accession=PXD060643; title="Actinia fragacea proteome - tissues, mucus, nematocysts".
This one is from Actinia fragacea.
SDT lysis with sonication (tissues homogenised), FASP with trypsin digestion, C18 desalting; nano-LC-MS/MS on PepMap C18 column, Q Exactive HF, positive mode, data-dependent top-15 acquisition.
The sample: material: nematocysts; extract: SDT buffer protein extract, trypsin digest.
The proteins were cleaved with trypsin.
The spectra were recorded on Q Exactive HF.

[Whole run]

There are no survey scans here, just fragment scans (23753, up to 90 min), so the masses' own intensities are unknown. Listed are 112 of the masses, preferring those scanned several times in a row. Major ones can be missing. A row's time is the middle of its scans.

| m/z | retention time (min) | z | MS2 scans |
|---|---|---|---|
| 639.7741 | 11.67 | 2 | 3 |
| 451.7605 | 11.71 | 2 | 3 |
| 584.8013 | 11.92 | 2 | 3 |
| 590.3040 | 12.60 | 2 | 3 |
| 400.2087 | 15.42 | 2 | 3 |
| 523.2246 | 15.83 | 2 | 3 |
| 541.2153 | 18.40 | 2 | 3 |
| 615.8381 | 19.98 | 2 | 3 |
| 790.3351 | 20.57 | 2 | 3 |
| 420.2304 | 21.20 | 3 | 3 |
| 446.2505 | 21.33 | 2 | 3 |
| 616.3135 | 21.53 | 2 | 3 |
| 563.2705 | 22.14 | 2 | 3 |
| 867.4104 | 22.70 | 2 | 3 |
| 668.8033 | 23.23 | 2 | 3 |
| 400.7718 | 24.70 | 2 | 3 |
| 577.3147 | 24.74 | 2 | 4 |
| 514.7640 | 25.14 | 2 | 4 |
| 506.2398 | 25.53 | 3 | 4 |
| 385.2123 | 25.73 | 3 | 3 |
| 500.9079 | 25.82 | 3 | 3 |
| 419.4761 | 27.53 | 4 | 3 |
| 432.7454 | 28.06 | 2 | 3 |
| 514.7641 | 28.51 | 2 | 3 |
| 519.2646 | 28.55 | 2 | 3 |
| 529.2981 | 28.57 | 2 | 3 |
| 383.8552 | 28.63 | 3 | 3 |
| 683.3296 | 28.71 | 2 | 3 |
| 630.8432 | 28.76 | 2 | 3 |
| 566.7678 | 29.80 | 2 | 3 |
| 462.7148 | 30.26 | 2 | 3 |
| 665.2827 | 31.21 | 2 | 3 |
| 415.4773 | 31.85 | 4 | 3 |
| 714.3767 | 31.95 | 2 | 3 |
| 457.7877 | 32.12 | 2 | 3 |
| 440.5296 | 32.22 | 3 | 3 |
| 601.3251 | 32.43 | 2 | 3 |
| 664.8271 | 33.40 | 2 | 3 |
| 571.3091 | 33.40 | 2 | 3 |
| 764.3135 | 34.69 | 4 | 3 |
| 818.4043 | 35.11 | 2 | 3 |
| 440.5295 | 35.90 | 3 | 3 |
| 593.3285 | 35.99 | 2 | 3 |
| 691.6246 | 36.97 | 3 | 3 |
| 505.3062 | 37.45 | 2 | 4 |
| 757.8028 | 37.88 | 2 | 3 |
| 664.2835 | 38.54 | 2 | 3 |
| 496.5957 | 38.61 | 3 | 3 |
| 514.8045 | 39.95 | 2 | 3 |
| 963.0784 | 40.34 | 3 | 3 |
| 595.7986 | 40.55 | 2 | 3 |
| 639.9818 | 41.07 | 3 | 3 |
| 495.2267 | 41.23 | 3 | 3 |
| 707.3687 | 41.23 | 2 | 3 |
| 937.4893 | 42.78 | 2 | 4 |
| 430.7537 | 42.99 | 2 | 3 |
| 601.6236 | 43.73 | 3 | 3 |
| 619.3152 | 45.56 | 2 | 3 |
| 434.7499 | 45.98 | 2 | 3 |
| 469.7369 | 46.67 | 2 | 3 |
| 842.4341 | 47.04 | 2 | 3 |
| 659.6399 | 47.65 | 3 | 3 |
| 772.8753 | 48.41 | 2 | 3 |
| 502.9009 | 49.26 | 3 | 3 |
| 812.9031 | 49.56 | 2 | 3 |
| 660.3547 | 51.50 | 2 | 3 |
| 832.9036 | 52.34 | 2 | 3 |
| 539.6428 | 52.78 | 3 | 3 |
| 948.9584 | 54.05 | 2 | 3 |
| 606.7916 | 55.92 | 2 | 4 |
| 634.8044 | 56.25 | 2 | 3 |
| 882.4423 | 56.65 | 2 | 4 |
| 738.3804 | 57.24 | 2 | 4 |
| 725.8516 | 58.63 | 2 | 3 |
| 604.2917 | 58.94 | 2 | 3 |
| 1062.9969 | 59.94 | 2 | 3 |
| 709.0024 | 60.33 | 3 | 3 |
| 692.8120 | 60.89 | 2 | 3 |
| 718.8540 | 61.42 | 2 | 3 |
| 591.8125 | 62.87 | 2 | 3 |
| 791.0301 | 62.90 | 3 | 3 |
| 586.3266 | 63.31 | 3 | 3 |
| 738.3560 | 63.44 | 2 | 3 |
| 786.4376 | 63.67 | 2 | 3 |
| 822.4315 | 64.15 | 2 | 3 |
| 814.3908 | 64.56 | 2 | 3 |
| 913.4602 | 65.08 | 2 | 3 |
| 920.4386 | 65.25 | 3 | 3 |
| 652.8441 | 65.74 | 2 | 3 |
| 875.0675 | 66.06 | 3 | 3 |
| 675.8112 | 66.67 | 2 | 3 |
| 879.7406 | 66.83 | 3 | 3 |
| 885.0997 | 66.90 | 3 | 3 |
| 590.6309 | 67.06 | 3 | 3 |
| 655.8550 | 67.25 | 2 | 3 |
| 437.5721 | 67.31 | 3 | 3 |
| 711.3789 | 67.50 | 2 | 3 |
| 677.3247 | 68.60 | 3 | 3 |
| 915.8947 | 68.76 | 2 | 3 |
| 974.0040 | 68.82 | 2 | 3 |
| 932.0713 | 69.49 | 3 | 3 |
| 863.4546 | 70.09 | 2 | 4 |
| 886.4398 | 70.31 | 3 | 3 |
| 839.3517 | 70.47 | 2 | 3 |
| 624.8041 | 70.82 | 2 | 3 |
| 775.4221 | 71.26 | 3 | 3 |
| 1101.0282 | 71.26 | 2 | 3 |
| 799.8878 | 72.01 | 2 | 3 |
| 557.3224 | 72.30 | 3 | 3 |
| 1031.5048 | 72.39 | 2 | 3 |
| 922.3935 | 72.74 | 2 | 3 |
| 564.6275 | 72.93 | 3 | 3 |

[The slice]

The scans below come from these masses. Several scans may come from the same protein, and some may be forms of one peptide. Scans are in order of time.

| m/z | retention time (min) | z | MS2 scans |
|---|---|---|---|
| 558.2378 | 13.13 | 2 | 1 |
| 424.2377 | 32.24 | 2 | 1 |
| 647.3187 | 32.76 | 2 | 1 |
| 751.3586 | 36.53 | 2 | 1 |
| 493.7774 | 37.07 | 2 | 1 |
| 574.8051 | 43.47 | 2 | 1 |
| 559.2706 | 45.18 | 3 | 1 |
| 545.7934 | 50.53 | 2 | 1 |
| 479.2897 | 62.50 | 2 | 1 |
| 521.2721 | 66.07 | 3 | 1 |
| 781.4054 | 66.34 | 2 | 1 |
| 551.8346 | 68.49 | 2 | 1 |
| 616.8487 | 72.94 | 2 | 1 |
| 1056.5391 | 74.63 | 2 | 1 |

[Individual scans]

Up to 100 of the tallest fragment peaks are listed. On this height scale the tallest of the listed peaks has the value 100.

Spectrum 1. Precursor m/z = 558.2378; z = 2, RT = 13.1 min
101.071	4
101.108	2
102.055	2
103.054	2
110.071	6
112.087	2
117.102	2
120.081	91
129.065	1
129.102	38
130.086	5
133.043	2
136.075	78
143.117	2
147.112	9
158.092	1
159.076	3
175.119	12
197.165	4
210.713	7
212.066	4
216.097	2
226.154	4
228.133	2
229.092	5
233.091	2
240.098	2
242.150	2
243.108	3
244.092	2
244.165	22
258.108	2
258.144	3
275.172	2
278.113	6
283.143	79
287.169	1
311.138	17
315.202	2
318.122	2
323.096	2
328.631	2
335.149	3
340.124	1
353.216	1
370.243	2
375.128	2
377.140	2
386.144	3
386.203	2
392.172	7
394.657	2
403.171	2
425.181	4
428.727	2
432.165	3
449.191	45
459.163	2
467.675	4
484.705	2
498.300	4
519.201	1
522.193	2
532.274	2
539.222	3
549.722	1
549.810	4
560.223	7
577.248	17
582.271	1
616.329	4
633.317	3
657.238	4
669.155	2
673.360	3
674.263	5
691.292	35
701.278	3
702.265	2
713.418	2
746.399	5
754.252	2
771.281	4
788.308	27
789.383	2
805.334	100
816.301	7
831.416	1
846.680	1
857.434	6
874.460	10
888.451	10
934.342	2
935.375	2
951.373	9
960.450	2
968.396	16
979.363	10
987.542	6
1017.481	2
Best match: FYNNQGGC(+57.02)R
Match confidence: 99%
From: Protein mono-ADP-ribosyltransferase PARP12-like (LOC116300153, A0A6P8I9U6, Actinia tenebrosa)
What each peak is: 175.119: y_1 +R, 335.149: y_2 +C(+57.02), 392.172: y_3 +G, 449.191: y_4 +G, 577.248: y_5 +Q, 691.292: y_6 +N, 805.334: y_7 +N, 403.171: y_7(2+), 968.396: y_8 +Y, 484.705: y_8(2+), 311.138: b_2 +FY, 425.181: b_3 +N, 539.222: b_4 +N, 158.092: y_1-NH3, 318.122: y_2-NH3, 432.165: y_4-NH3, 560.223: y_5-NH3, 674.263: y_6-NH3, 788.308: y_7-NH3, 394.657: y_7-NH3(2+), 951.373: y_8-NH3, 522.193: b_4-NH3, 283.143: a_2, 549.722: prec-NH3(2+), 229.092: int(NN), 243.108: int(NQ), 278.113: int(YN), 101.071: imm. Q, 112.087: imm. R-NH3, 120.081: imm. F, 133.043: imm. C(cam), 136.075: imm. Y

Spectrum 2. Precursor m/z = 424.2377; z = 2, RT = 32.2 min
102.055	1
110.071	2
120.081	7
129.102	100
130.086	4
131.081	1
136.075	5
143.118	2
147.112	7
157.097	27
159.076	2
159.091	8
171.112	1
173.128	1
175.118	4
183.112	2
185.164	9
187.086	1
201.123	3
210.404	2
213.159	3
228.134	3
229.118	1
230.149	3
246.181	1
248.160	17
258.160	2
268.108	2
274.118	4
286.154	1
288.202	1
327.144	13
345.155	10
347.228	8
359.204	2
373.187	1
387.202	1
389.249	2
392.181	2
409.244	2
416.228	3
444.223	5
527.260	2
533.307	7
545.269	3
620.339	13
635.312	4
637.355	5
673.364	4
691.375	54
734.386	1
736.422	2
Best match: GVASWVTK
Match confidence: 99%
From: Elastase-1-like (LOC116297737, A0A6P8I2Y9, Actinia tenebrosa)
What each peak is: 147.112: y_1 +K, 248.160: y_2 +T, 347.228: y_3 +V, 533.307: y_4 +W, 620.339: y_5 +S, 691.375: y_6 +A, 157.097: b_2 +GV, 228.134: b_3 +A, 130.086: y_1-NH3, 230.149: y_2-H2O, 673.364: y_6-H2O, 129.102: a_2, 131.081: int(AS-CO), 143.118: int(VA-CO), 159.076: int(AS), 171.112: int(VA), 173.128: int(VT-CO), 183.112: int(VT-H2O), 201.123: int(VT), 258.160: int(WV-CO), 274.118: int(SW), 286.154: int(WV), 327.144: int(ASW-H2O), 345.155: int(ASW), 373.187: int(SWV), 387.202: int(WVT), 444.223: int(VASW), 159.091: imm. W

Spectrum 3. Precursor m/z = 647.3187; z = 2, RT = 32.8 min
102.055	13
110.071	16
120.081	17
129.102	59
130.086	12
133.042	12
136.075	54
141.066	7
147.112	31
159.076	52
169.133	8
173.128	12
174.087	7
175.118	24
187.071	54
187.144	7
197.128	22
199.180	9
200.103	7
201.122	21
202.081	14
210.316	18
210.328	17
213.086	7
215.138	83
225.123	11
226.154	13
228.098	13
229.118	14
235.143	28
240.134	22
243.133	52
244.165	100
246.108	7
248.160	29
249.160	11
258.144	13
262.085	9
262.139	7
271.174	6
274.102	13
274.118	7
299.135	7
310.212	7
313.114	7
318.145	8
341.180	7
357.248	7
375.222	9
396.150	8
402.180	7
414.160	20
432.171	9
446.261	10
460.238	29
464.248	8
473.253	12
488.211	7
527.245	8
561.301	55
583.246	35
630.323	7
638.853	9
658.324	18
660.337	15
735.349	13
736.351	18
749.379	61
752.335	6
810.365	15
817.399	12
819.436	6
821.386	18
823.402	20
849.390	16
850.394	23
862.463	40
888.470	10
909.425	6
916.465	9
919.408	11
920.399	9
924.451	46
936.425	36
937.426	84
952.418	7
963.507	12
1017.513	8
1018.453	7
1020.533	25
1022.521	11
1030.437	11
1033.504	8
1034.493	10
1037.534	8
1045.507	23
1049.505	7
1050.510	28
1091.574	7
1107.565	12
Best match: DASGTLTSPGYPK
Match confidence: 99%
From: Mucin-like protein (LOC116303581, A0A6P8IQ32, Actinia tenebrosa)
What each peak is: 147.112: y_1 +K, 244.165: y_2 +P, 464.248: y_4 +GY, 561.301: y_5 +P, 749.379: y_7 +TS, 862.463: y_8 +L, 963.507: y_9 +T, 1020.533: y_10 +G, 1107.565: y_11 +S, 187.071: b_2 +DA, 274.102: b_3 +S, 432.171: b_5 +GT, 129.102: y_1-H2O, 130.086: y_1-NH3, 226.154: y_2-H2O, 630.323: y_6-H2O, 473.253: y_9-H2O(2+), 313.114: b_4-H2O, 414.160: b_5-H2O, 527.245: b_6-H2O, 159.076: a_2, 246.108: a_3, 318.145: int(PGY), 136.075: imm. Y

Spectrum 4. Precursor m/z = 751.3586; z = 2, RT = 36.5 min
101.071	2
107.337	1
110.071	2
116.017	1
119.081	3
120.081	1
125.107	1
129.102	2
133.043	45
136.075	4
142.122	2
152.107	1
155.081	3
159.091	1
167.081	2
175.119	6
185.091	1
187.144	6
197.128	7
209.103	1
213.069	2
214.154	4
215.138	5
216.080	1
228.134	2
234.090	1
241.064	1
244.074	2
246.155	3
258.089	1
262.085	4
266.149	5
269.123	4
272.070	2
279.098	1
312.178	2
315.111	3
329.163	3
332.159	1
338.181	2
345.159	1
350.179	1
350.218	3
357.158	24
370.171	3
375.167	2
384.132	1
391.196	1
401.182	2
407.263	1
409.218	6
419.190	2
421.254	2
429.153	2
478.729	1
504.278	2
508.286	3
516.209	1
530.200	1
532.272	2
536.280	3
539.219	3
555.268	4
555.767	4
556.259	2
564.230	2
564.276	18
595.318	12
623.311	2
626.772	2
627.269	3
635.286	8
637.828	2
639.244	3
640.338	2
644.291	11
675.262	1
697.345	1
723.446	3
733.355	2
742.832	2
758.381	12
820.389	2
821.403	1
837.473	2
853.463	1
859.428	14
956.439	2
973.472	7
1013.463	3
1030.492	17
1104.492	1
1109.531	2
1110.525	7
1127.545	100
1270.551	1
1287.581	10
Best match: LTC(+57.02)PGNTYSVYAR
Match confidence: 99%
From: Elastase-1-like (LOC116297737, A0A6P8I2Y9, Actinia tenebrosa)
What each peak is: 175.119: y_1 +R, 246.155: y_2 +A, 409.218: y_3 +Y, 508.286: y_4 +V, 595.318: y_5 +S, 758.381: y_6 +Y, 859.428: y_7 +T, 973.472: y_8 +N, 1030.492: y_9 +G, 1127.545: y_10 +P, 564.276: y_10(2+), 1287.581: y_11 +C(+57.02), 644.291: y_11(2+), 215.138: b_2 +LT, 375.167: b_3 +C(+57.02), 956.439: y_8-NH3, 478.729: y_8-NH3(2+), 1013.463: y_9-NH3, 1109.531: y_10-H2O, 1110.525: y_10-NH3, 555.268: y_10-H2O(2+), 555.767: y_10-NH3(2+), 1270.551: y_11-NH3, 635.286: y_11-H2O(2+), 197.128: b_2-H2O, 357.158: b_3-H2O, 187.144: a_2, 155.081: int(PG), 234.090: int(TC(+57.02)-CO), 244.074: int(TC(+57.02)-H2O), 258.089: int(C(+57.02)P), 262.085: int(TC(+57.02)), 269.123: int(PGN), 315.111: int(C(+57.02)PG), 370.171: int(PGNT), 429.153: int(C(+57.02)PGN), 133.043: imm. C(cam), 136.075: imm. Y

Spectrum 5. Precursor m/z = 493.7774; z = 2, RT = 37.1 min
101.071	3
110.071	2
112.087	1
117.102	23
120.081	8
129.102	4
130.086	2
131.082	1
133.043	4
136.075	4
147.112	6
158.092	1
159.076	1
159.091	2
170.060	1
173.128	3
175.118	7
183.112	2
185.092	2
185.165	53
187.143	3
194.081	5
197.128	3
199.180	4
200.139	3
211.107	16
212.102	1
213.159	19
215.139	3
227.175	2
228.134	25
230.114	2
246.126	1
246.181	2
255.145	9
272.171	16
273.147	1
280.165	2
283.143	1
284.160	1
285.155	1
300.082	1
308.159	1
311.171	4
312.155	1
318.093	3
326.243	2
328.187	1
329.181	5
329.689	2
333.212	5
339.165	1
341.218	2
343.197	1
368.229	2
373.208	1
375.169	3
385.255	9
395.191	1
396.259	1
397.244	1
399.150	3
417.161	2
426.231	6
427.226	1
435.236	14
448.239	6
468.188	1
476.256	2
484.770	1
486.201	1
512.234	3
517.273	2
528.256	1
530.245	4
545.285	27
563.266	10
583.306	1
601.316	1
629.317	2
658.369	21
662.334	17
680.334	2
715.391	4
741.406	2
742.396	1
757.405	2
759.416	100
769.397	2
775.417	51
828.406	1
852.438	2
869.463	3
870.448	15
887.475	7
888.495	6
Best match: VQTLC(+57.02)LPR
Match confidence: 99%
From: Elastase-1-like (LOC116297737, A0A6P8I2Y9, Actinia tenebrosa)
What each peak is: 175.118: y_1 +R, 272.171: y_2 +P, 385.255: y_3 +L, 545.285: y_4 +C(+57.02), 273.147: y_4(2+), 658.369: y_5 +L, 329.689: y_5(2+), 759.416: y_6 +T, 887.475: y_7 +Q, 228.134: b_2 +VQ, 329.181: b_3 +T, 158.092: y_1-NH3, 255.145: y_2-NH3, 368.229: y_3-NH3, 528.256: y_4-NH3, 741.406: y_6-H2O, 742.396: y_6-NH3, 869.463: y_7-H2O, 870.448: y_7-NH3, 435.236: y_7-H2O(2+), 211.107: b_2-NH3, 311.171: b_3-H2O, 312.155: b_3-NH3, 200.139: a_2, 484.770: prec-H2O(2+), 187.143: int(TL-CO), 197.128: int(TL-H2O), 212.102: int(QT-H2O), 215.139: int(TL), 230.114: int(QT), 343.197: int(QTL), 375.169: int(TLC(+57.02)), 101.071: imm. Q, 112.087: imm. R-NH3, 133.043: imm. C(cam)
Probably co-isolated: VILVDDSVK (2+), giving 147.112: y_1, 213.159: b_2, 246.181: y_2, 326.243: b_3, 333.212: y_3, 448.239: y_4, 563.266: y_5, 662.334: y_6, 775.417: y_7

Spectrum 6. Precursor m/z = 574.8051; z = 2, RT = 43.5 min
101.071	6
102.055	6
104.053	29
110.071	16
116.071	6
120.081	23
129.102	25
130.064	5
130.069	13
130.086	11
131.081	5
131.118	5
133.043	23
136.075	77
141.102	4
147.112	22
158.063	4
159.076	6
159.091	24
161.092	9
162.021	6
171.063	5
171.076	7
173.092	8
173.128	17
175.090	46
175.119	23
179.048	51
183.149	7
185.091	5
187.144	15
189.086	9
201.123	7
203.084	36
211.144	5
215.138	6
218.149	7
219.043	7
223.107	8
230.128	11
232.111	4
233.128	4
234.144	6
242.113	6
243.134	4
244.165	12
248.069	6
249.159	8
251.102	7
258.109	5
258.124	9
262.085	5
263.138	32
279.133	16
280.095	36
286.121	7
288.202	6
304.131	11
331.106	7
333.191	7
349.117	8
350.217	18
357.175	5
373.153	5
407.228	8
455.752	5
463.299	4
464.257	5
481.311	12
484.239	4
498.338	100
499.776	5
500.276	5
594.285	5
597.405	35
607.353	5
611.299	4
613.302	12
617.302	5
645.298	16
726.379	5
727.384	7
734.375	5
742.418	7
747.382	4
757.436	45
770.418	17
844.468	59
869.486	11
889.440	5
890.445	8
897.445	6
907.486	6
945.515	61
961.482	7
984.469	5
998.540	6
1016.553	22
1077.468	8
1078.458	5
Best match: MATSC(+57.02)VPILR as its M+1 isotope
Match confidence: 99%
From: Mucin-like protein (LOC116303581, A0A6P8IQ32, Actinia tenebrosa)
What each peak is: 175.119: y_1 +R, 288.202: y_2 +L, 498.338: y_4 +PI, 597.405: y_5 +V, 757.436: y_6 +C(+57.02), 844.468: y_7 +S, 945.515: y_8 +T, 1016.553: y_9 +A, 203.084: b_2 +MA, 304.131: b_3 +T, 481.311: y_4-NH3, 464.257: y_8-H2O(2+), 998.540: y_9-H2O, 499.776: y_9-H2O(2+), 286.121: b_3-H2O, 373.153: b_4-H2O, 175.090: a_2, 331.106: int(TSC(+57.02)-H2O), 349.117: int(TSC(+57.02)), 104.053: imm. M, 133.043: imm. C(cam), 500.276: y_9-H2O(2+) isotope

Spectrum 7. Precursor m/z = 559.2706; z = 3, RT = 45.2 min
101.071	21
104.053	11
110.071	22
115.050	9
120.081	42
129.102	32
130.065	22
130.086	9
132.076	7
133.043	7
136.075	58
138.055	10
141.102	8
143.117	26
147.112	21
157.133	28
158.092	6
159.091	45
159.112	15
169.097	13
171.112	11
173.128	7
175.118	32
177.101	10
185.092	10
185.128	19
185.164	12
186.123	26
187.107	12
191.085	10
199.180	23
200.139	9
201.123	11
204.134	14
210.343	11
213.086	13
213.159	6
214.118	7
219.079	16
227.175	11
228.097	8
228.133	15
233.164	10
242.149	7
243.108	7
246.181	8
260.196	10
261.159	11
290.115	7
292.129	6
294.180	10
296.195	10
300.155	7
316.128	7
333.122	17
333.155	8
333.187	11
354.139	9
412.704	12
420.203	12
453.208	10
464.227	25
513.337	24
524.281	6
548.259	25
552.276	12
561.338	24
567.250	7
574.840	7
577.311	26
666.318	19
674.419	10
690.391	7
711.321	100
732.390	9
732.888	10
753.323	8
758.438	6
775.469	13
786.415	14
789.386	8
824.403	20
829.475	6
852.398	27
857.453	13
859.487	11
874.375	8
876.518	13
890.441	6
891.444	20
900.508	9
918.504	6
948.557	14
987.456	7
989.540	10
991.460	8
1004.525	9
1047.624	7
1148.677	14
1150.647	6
Best match: VSEHVNWIYQNMR
Match confidence: 99%
From: Elastase-1-like (LOC116297737, A0A6P8I2Y9, Actinia tenebrosa)
What each peak is: 175.118: y_1 +R, 420.203: y_3 +NM, 548.259: y_4 +Q, 711.321: y_5 +Y, 824.403: y_6 +I, 412.704: y_6(2+), 187.107: b_2 +VS, 453.208: b_4 +EH, 552.276: b_5 +V, 666.318: b_6 +N, 852.398: b_7 +W, 158.092: y_1-NH3, 169.097: b_2-H2O, 159.112: a_2, 524.281: a_5, 354.139: int(SEH), 101.071: imm. Q, 104.053: imm. M, 110.071: imm. H, 136.075: imm. Y, 159.091: imm. W

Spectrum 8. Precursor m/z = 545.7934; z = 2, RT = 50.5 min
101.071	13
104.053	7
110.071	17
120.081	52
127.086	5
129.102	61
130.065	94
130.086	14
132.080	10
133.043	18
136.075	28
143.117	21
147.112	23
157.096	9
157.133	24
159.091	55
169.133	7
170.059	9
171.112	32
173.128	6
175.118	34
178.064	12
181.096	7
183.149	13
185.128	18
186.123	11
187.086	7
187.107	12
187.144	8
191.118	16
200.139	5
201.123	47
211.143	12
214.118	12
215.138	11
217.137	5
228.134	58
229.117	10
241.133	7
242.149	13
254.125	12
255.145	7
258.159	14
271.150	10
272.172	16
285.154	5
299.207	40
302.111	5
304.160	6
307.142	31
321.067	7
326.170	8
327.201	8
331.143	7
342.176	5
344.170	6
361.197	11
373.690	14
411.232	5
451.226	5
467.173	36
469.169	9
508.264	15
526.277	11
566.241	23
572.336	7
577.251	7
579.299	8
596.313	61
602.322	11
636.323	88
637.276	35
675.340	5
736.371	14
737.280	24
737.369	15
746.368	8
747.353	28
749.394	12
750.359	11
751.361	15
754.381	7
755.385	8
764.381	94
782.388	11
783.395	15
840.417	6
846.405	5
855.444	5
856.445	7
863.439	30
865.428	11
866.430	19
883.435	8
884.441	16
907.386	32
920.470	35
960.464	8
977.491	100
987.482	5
Best match: IGGVQGAFWR
Match confidence: 99%
From: NADH dehydrogenase [ubiquinone] 1 alpha subcomplex subunit 12 (LOC116294500, A0A6P8HZ81, Actinia tenebrosa)
What each peak is: 175.118: y_1 +R, 361.197: y_2 +W, 508.264: y_3 +F, 579.299: y_4 +A, 636.323: y_5 +G, 764.381: y_6 +Q, 920.470: y_8 +GV, 977.491: y_9 +G, 171.112: b_2 +IG, 228.134: b_3 +G, 327.201: b_4 +V, 344.170: y_2-NH3, 747.353: y_6-NH3, 960.464: y_9-NH3, 143.117: a_2, 200.139: a_3, 299.207: a_4, 214.118: int(GGV), 285.154: int(GVQ), 342.176: int(GGVQ), 101.071: imm. Q, 120.081: imm. F, 159.091: imm. W

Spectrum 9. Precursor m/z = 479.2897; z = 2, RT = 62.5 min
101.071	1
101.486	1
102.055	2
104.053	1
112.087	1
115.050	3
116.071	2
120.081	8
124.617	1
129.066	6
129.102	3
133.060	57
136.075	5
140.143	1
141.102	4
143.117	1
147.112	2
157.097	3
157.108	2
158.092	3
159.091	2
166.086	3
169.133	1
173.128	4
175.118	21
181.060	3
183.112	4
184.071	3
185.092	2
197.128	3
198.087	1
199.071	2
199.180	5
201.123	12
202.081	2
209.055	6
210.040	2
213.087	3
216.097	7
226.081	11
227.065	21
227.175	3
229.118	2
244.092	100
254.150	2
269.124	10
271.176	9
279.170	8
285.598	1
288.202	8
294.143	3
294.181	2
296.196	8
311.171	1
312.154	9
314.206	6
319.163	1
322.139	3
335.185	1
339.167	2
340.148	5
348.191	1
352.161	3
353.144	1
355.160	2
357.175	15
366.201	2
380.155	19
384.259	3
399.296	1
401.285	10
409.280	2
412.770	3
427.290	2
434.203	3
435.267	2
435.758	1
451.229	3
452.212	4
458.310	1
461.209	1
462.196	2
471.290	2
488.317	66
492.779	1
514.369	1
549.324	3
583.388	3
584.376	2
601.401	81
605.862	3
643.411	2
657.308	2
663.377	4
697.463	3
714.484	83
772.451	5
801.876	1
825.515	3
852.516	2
Best match: DQLLSILR
Match confidence: 99%
From: Protein mono-ADP-ribosyltransferase PARP12-like (LOC116300153, A0A6P8I9U6, Actinia tenebrosa)
What each peak is: 175.118: y_1 +R, 288.202: y_2 +L, 401.285: y_3 +I, 488.317: y_4 +S, 601.401: y_5 +L, 714.484: y_6 +L, 244.092: b_2 +DQ, 357.175: b_3 +L, 157.108: y_1-H2O, 158.092: y_1-NH3, 271.176: y_2-NH3, 384.259: y_3-NH3, 471.290: y_4-NH3, 583.388: y_5-H2O, 584.376: y_5-NH3, 697.463: y_6-NH3, 825.515: y_7-NH3, 412.770: y_7-H2O(2+), 226.081: b_2-H2O, 227.065: b_2-NH3, 339.167: b_3-H2O, 340.148: b_3-NH3, 216.097: a_2, 173.128: int(LS-CO), 183.112: int(LS-H2O), 199.180: int(LL-CO), 201.123: int(LS), 227.175: int(LL), 296.196: int(LLS-H2O), 314.206: int(LLS), 427.290: int(LLSI), 101.071: imm. Q, 112.087: imm. R-NH3

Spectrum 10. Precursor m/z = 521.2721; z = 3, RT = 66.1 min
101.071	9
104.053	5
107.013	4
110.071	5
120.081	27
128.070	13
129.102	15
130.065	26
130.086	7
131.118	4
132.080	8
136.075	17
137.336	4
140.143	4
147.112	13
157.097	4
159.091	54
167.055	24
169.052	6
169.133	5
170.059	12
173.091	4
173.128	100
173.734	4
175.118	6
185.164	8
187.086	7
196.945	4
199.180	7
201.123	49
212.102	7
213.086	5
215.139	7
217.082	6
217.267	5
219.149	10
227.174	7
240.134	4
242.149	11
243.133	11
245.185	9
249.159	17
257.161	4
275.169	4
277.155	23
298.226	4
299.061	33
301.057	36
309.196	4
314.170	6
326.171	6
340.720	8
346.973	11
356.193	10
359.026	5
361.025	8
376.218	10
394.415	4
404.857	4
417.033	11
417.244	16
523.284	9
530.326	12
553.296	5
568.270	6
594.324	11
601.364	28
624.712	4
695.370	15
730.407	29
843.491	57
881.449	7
Best match: IQNPDLWTAFTQK
Match confidence: 99%
From: Protein mono-ADP-ribosyltransferase PARP12-like (LOC116300153, A0A6P8I9U6, Actinia tenebrosa)
What each peak is: 147.112: y_1 +K, 275.169: y_2 +Q, 376.218: y_3 +T, 523.284: y_4 +F, 594.324: y_5 +A, 695.370: y_6 +T, 881.449: y_7 +W, 242.149: b_2 +IQ, 356.193: b_3 +N, 568.270: b_5 +PD, 129.102: y_1-H2O, 130.086: y_1-NH3, 257.161: y_2-H2O, 101.071: imm. Q, 120.081: imm. F, 159.091: imm. W

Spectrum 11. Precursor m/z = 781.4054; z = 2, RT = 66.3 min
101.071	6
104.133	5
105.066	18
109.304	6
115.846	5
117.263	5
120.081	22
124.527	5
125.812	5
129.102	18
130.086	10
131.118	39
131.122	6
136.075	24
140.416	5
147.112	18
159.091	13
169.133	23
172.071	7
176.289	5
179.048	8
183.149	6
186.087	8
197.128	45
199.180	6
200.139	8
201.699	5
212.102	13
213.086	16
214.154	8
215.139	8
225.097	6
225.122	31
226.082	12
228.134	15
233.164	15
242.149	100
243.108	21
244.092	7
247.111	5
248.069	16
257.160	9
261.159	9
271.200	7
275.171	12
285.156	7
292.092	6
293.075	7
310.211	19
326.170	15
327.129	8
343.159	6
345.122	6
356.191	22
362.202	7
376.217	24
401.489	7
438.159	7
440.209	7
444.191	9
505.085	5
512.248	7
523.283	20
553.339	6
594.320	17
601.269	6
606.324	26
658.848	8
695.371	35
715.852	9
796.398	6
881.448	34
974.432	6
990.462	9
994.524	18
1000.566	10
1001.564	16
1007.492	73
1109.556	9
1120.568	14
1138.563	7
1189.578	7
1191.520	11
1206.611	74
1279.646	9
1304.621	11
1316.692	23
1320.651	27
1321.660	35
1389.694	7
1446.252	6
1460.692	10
The same neutral mass as scan 10, at another charge and at about the same time. Shared peaks include that scan's b_3, y_1, y_2, y_3, y_4, y_5, y_6 and y_7.
Best match: IQNPDLWTAFTQK
Match confidence: 99%
From: Protein mono-ADP-ribosyltransferase PARP12-like (LOC116300153, A0A6P8I9U6, Actinia tenebrosa)
What each peak is: 147.112: y_1 +K, 275.171: y_2 +Q, 376.217: y_3 +T, 523.283: y_4 +F, 594.320: y_5 +A, 695.371: y_6 +T, 881.448: y_7 +W, 994.524: y_8 +L, 1109.556: y_9 +D, 1206.611: y_10 +P, 1320.651: y_11 +N, 242.149: b_2 +IQ, 356.191: b_3 +N, 129.102: y_1-H2O, 130.086: y_1-NH3, 257.160: y_2-H2O, 1189.578: y_10-NH3, 715.852: y_12-H2O(2+), 225.122: b_2-NH3, 214.154: a_2, 326.170: int(PDL), 327.129: int(NPD), 440.209: int(NPDL), 512.248: int(PDLW), 101.071: imm. Q, 120.081: imm. F, 159.091: imm. W, 1321.660: y_11 isotope

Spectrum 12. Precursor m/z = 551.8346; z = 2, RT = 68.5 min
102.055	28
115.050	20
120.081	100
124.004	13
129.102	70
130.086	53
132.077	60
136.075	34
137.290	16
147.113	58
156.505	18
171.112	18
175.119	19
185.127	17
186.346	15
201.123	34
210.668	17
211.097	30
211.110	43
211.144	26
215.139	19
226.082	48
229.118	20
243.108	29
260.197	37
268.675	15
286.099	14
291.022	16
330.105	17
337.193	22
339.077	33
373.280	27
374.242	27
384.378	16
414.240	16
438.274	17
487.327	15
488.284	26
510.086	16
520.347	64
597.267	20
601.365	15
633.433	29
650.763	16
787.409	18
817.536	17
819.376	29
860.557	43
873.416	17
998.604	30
Best match: NQNLLFLLK
Match confidence: 99%
From: Ran-binding protein 9-like (LOC116296889, A0A6P8I837, Actinia tenebrosa)
What each peak is: 147.113: y_1 +K, 260.197: y_2 +L, 373.280: y_3 +L, 520.347: y_4 +F, 633.433: y_5 +L, 860.557: y_7 +NL, 243.108: b_2 +NQ, 129.102: y_1-H2O, 130.086: y_1-NH3, 226.082: b_2-NH3, 374.242: int(LLF), 487.327: int(LLFL), 488.284: int(NLLF), 120.081: imm. F

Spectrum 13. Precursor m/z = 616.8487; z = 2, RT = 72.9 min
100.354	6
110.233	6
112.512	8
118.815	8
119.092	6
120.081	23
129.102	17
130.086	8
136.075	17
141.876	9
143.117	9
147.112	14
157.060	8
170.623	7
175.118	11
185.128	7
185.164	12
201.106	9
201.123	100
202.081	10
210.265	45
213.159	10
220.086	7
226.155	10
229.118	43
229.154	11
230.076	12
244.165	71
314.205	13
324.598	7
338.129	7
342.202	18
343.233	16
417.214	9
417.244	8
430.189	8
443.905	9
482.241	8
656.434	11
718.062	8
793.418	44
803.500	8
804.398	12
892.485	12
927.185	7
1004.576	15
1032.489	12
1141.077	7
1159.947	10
Best match: DLNSFSILVPK
Match confidence: 99%
From: Mucin-like protein (LOC116303581, A0A6P8IQ32, Actinia tenebrosa)
What each peak is: 147.112: y_1 +K, 244.165: y_2 +P, 343.233: y_3 +V, 656.434: y_6 +SIL, 803.500: y_7 +F, 1004.576: y_9 +NS, 229.118: b_2 +DL, 430.189: b_4 +NS, 129.102: y_1-H2O, 130.086: y_1-NH3, 226.155: y_2-H2O, 201.123: a_2, 185.164: int(LV-CO), 202.081: int(NS), 213.159: int(LV), 314.205: int(SIL), 120.081: imm. F

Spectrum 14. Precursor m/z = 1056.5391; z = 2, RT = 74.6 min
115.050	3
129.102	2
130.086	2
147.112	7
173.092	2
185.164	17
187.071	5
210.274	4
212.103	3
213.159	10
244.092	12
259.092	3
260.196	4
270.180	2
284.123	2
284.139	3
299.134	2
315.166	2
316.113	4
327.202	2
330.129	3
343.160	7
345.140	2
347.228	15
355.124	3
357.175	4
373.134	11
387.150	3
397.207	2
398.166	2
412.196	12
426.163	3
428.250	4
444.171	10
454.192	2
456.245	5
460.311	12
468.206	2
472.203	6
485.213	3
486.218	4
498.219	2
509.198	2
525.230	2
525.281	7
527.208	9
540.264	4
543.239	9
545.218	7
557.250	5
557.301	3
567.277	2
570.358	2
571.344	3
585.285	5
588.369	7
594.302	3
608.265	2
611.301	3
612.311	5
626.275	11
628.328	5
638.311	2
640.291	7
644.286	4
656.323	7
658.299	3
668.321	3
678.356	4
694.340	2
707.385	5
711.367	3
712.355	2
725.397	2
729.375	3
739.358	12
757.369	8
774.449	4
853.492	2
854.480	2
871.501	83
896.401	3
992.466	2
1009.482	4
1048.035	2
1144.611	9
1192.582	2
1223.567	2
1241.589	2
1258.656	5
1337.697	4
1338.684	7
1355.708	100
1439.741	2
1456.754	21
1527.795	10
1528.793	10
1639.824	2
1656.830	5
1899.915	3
Best match: IVGGEQ(+0.98)ATPNSWPWQLSLK
Match confidence: 99%
From: Elastase-1-like (LOC116297737, A0A6P8I2Y9, Actinia tenebrosa)
What each peak is: 147.112: y_1 +K, 260.196: y_2 +L, 347.228: y_3 +S, 460.311: y_4 +L, 588.369: y_5 +Q, 774.449: y_6 +W, 871.501: y_7 +P, 1144.611: y_9 +SW, 1258.656: y_10 +N, 1355.708: y_11 +P, 678.356: y_11(2+), 1456.754: y_12 +T, 1527.795: y_13 +A, 1656.830: y_14 +Q(+0.98), 1899.915: y_17 +GGE, 213.159: b_2 +IV, 270.180: b_3 +G, 327.202: b_4 +G, 456.245: b_5 +E, 585.285: b_6 +Q(+0.98), 656.323: b_7 +A, 757.369: b_8 +T, 129.102: y_1-H2O, 130.086: y_1-NH3, 570.358: y_5-H2O, 571.344: y_5-NH3, 853.492: y_7-H2O, 854.480: y_7-NH3, 1337.697: y_11-H2O, 1338.684: y_11-NH3, 567.277: b_6-H2O, 638.311: b_7-H2O, 739.358: b_8-H2O, 1223.567: b_12-H2O, 185.164: a_2, 428.250: a_5, 628.328: a_7, 729.375: a_8, 1048.035: prec-NH3(2+), 115.050: int(GG), 173.092: int(AT), 187.071: int(GE), 212.103: int(PN), 244.092: int(GGE), 259.092: int(EQ(+0.98)), 284.139: int(WP), 299.134: int(PNS), 316.113: int(GEQ(+0.98)), 330.129: int(EQ(+0.98)A), 343.160: int(VGGE), 373.134: int(GGEQ(+0.98)), 387.150: int(GEQ(+0.98)A), 412.196: int(PWQ), 485.213: int(PNSW), 525.281: int(PWQL), 557.250: int(SWPW), 612.311: int(PWQLS), 725.397: int(PWQLSL), 1528.793: y_13 isotope

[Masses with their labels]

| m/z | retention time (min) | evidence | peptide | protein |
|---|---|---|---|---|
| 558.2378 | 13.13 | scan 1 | FYNNQGGC(+57.02)R | Protein mono-ADP-ribosyltransferase PARP12-like (A0A6P8I9U6) |
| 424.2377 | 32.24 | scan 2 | GVASWVTK | Elastase-1-like (A0A6P8I2Y9) |
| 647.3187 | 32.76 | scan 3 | DASGTLTSPGYPK | Mucin-like protein (A0A6P8IQ32) |
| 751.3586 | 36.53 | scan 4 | LTC(+57.02)PGNTYSVYAR | Elastase-1-like (A0A6P8I2Y9) |
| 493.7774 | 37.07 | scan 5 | VQTLC(+57.02)LPR | Elastase-1-like (A0A6P8I2Y9) |
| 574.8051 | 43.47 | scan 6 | MATSC(+57.02)VPILR as its M+1 isotope | Mucin-like protein (A0A6P8IQ32) |
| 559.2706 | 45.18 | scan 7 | VSEHVNWIYQNMR | Elastase-1-like (A0A6P8I2Y9) |
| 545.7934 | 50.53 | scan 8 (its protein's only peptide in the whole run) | IGGVQGAFWR | NADH dehydrogenase [ubiquinone] 1 alpha subcomplex subunit 12 (A0A6P8HZ81) (rests on one peptide) |
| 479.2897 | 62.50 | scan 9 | DQLLSILR | Protein mono-ADP-ribosyltransferase PARP12-like (A0A6P8I9U6) |
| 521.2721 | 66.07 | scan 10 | IQNPDLWTAFTQK | Protein mono-ADP-ribosyltransferase PARP12-like (A0A6P8I9U6) |
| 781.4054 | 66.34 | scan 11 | IQNPDLWTAFTQK | Protein mono-ADP-ribosyltransferase PARP12-like (A0A6P8I9U6) |
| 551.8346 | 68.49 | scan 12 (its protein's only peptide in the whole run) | NQNLLFLLK | Ran-binding protein 9-like (A0A6P8I837) (rests on one peptide) |
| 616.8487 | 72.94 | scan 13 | DLNSFSILVPK | Mucin-like protein (A0A6P8IQ32) |
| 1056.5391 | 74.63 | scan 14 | IVGGEQ(+0.98)ATPNSWPWQLSLK | Elastase-1-like (A0A6P8I2Y9) |

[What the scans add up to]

- Scans 1, 9, 10 and 11: 3 peptides of Protein mono-ADP-ribosyltransferase PARP12-like (LOC116300153, A0A6P8I9U6, Actinia tenebrosa). These scans cover residues 169-177, 229-236 and 553-565 of its 703 residues.
- Scans 2, 4, 5, 7 and 14: 5 peptides of Elastase-1-like (LOC116297737, A0A6P8I2Y9, Actinia tenebrosa). These scans cover residues 27-45, 129-136 and 224-257 of its 258 residues.
- Scans 3, 6 and 13: 3 peptides of Mucin-like protein (LOC116303581, A0A6P8IQ32, Actinia tenebrosa). These scans cover residues 117-126, 273-283 and 550-562 of its 2259 residues.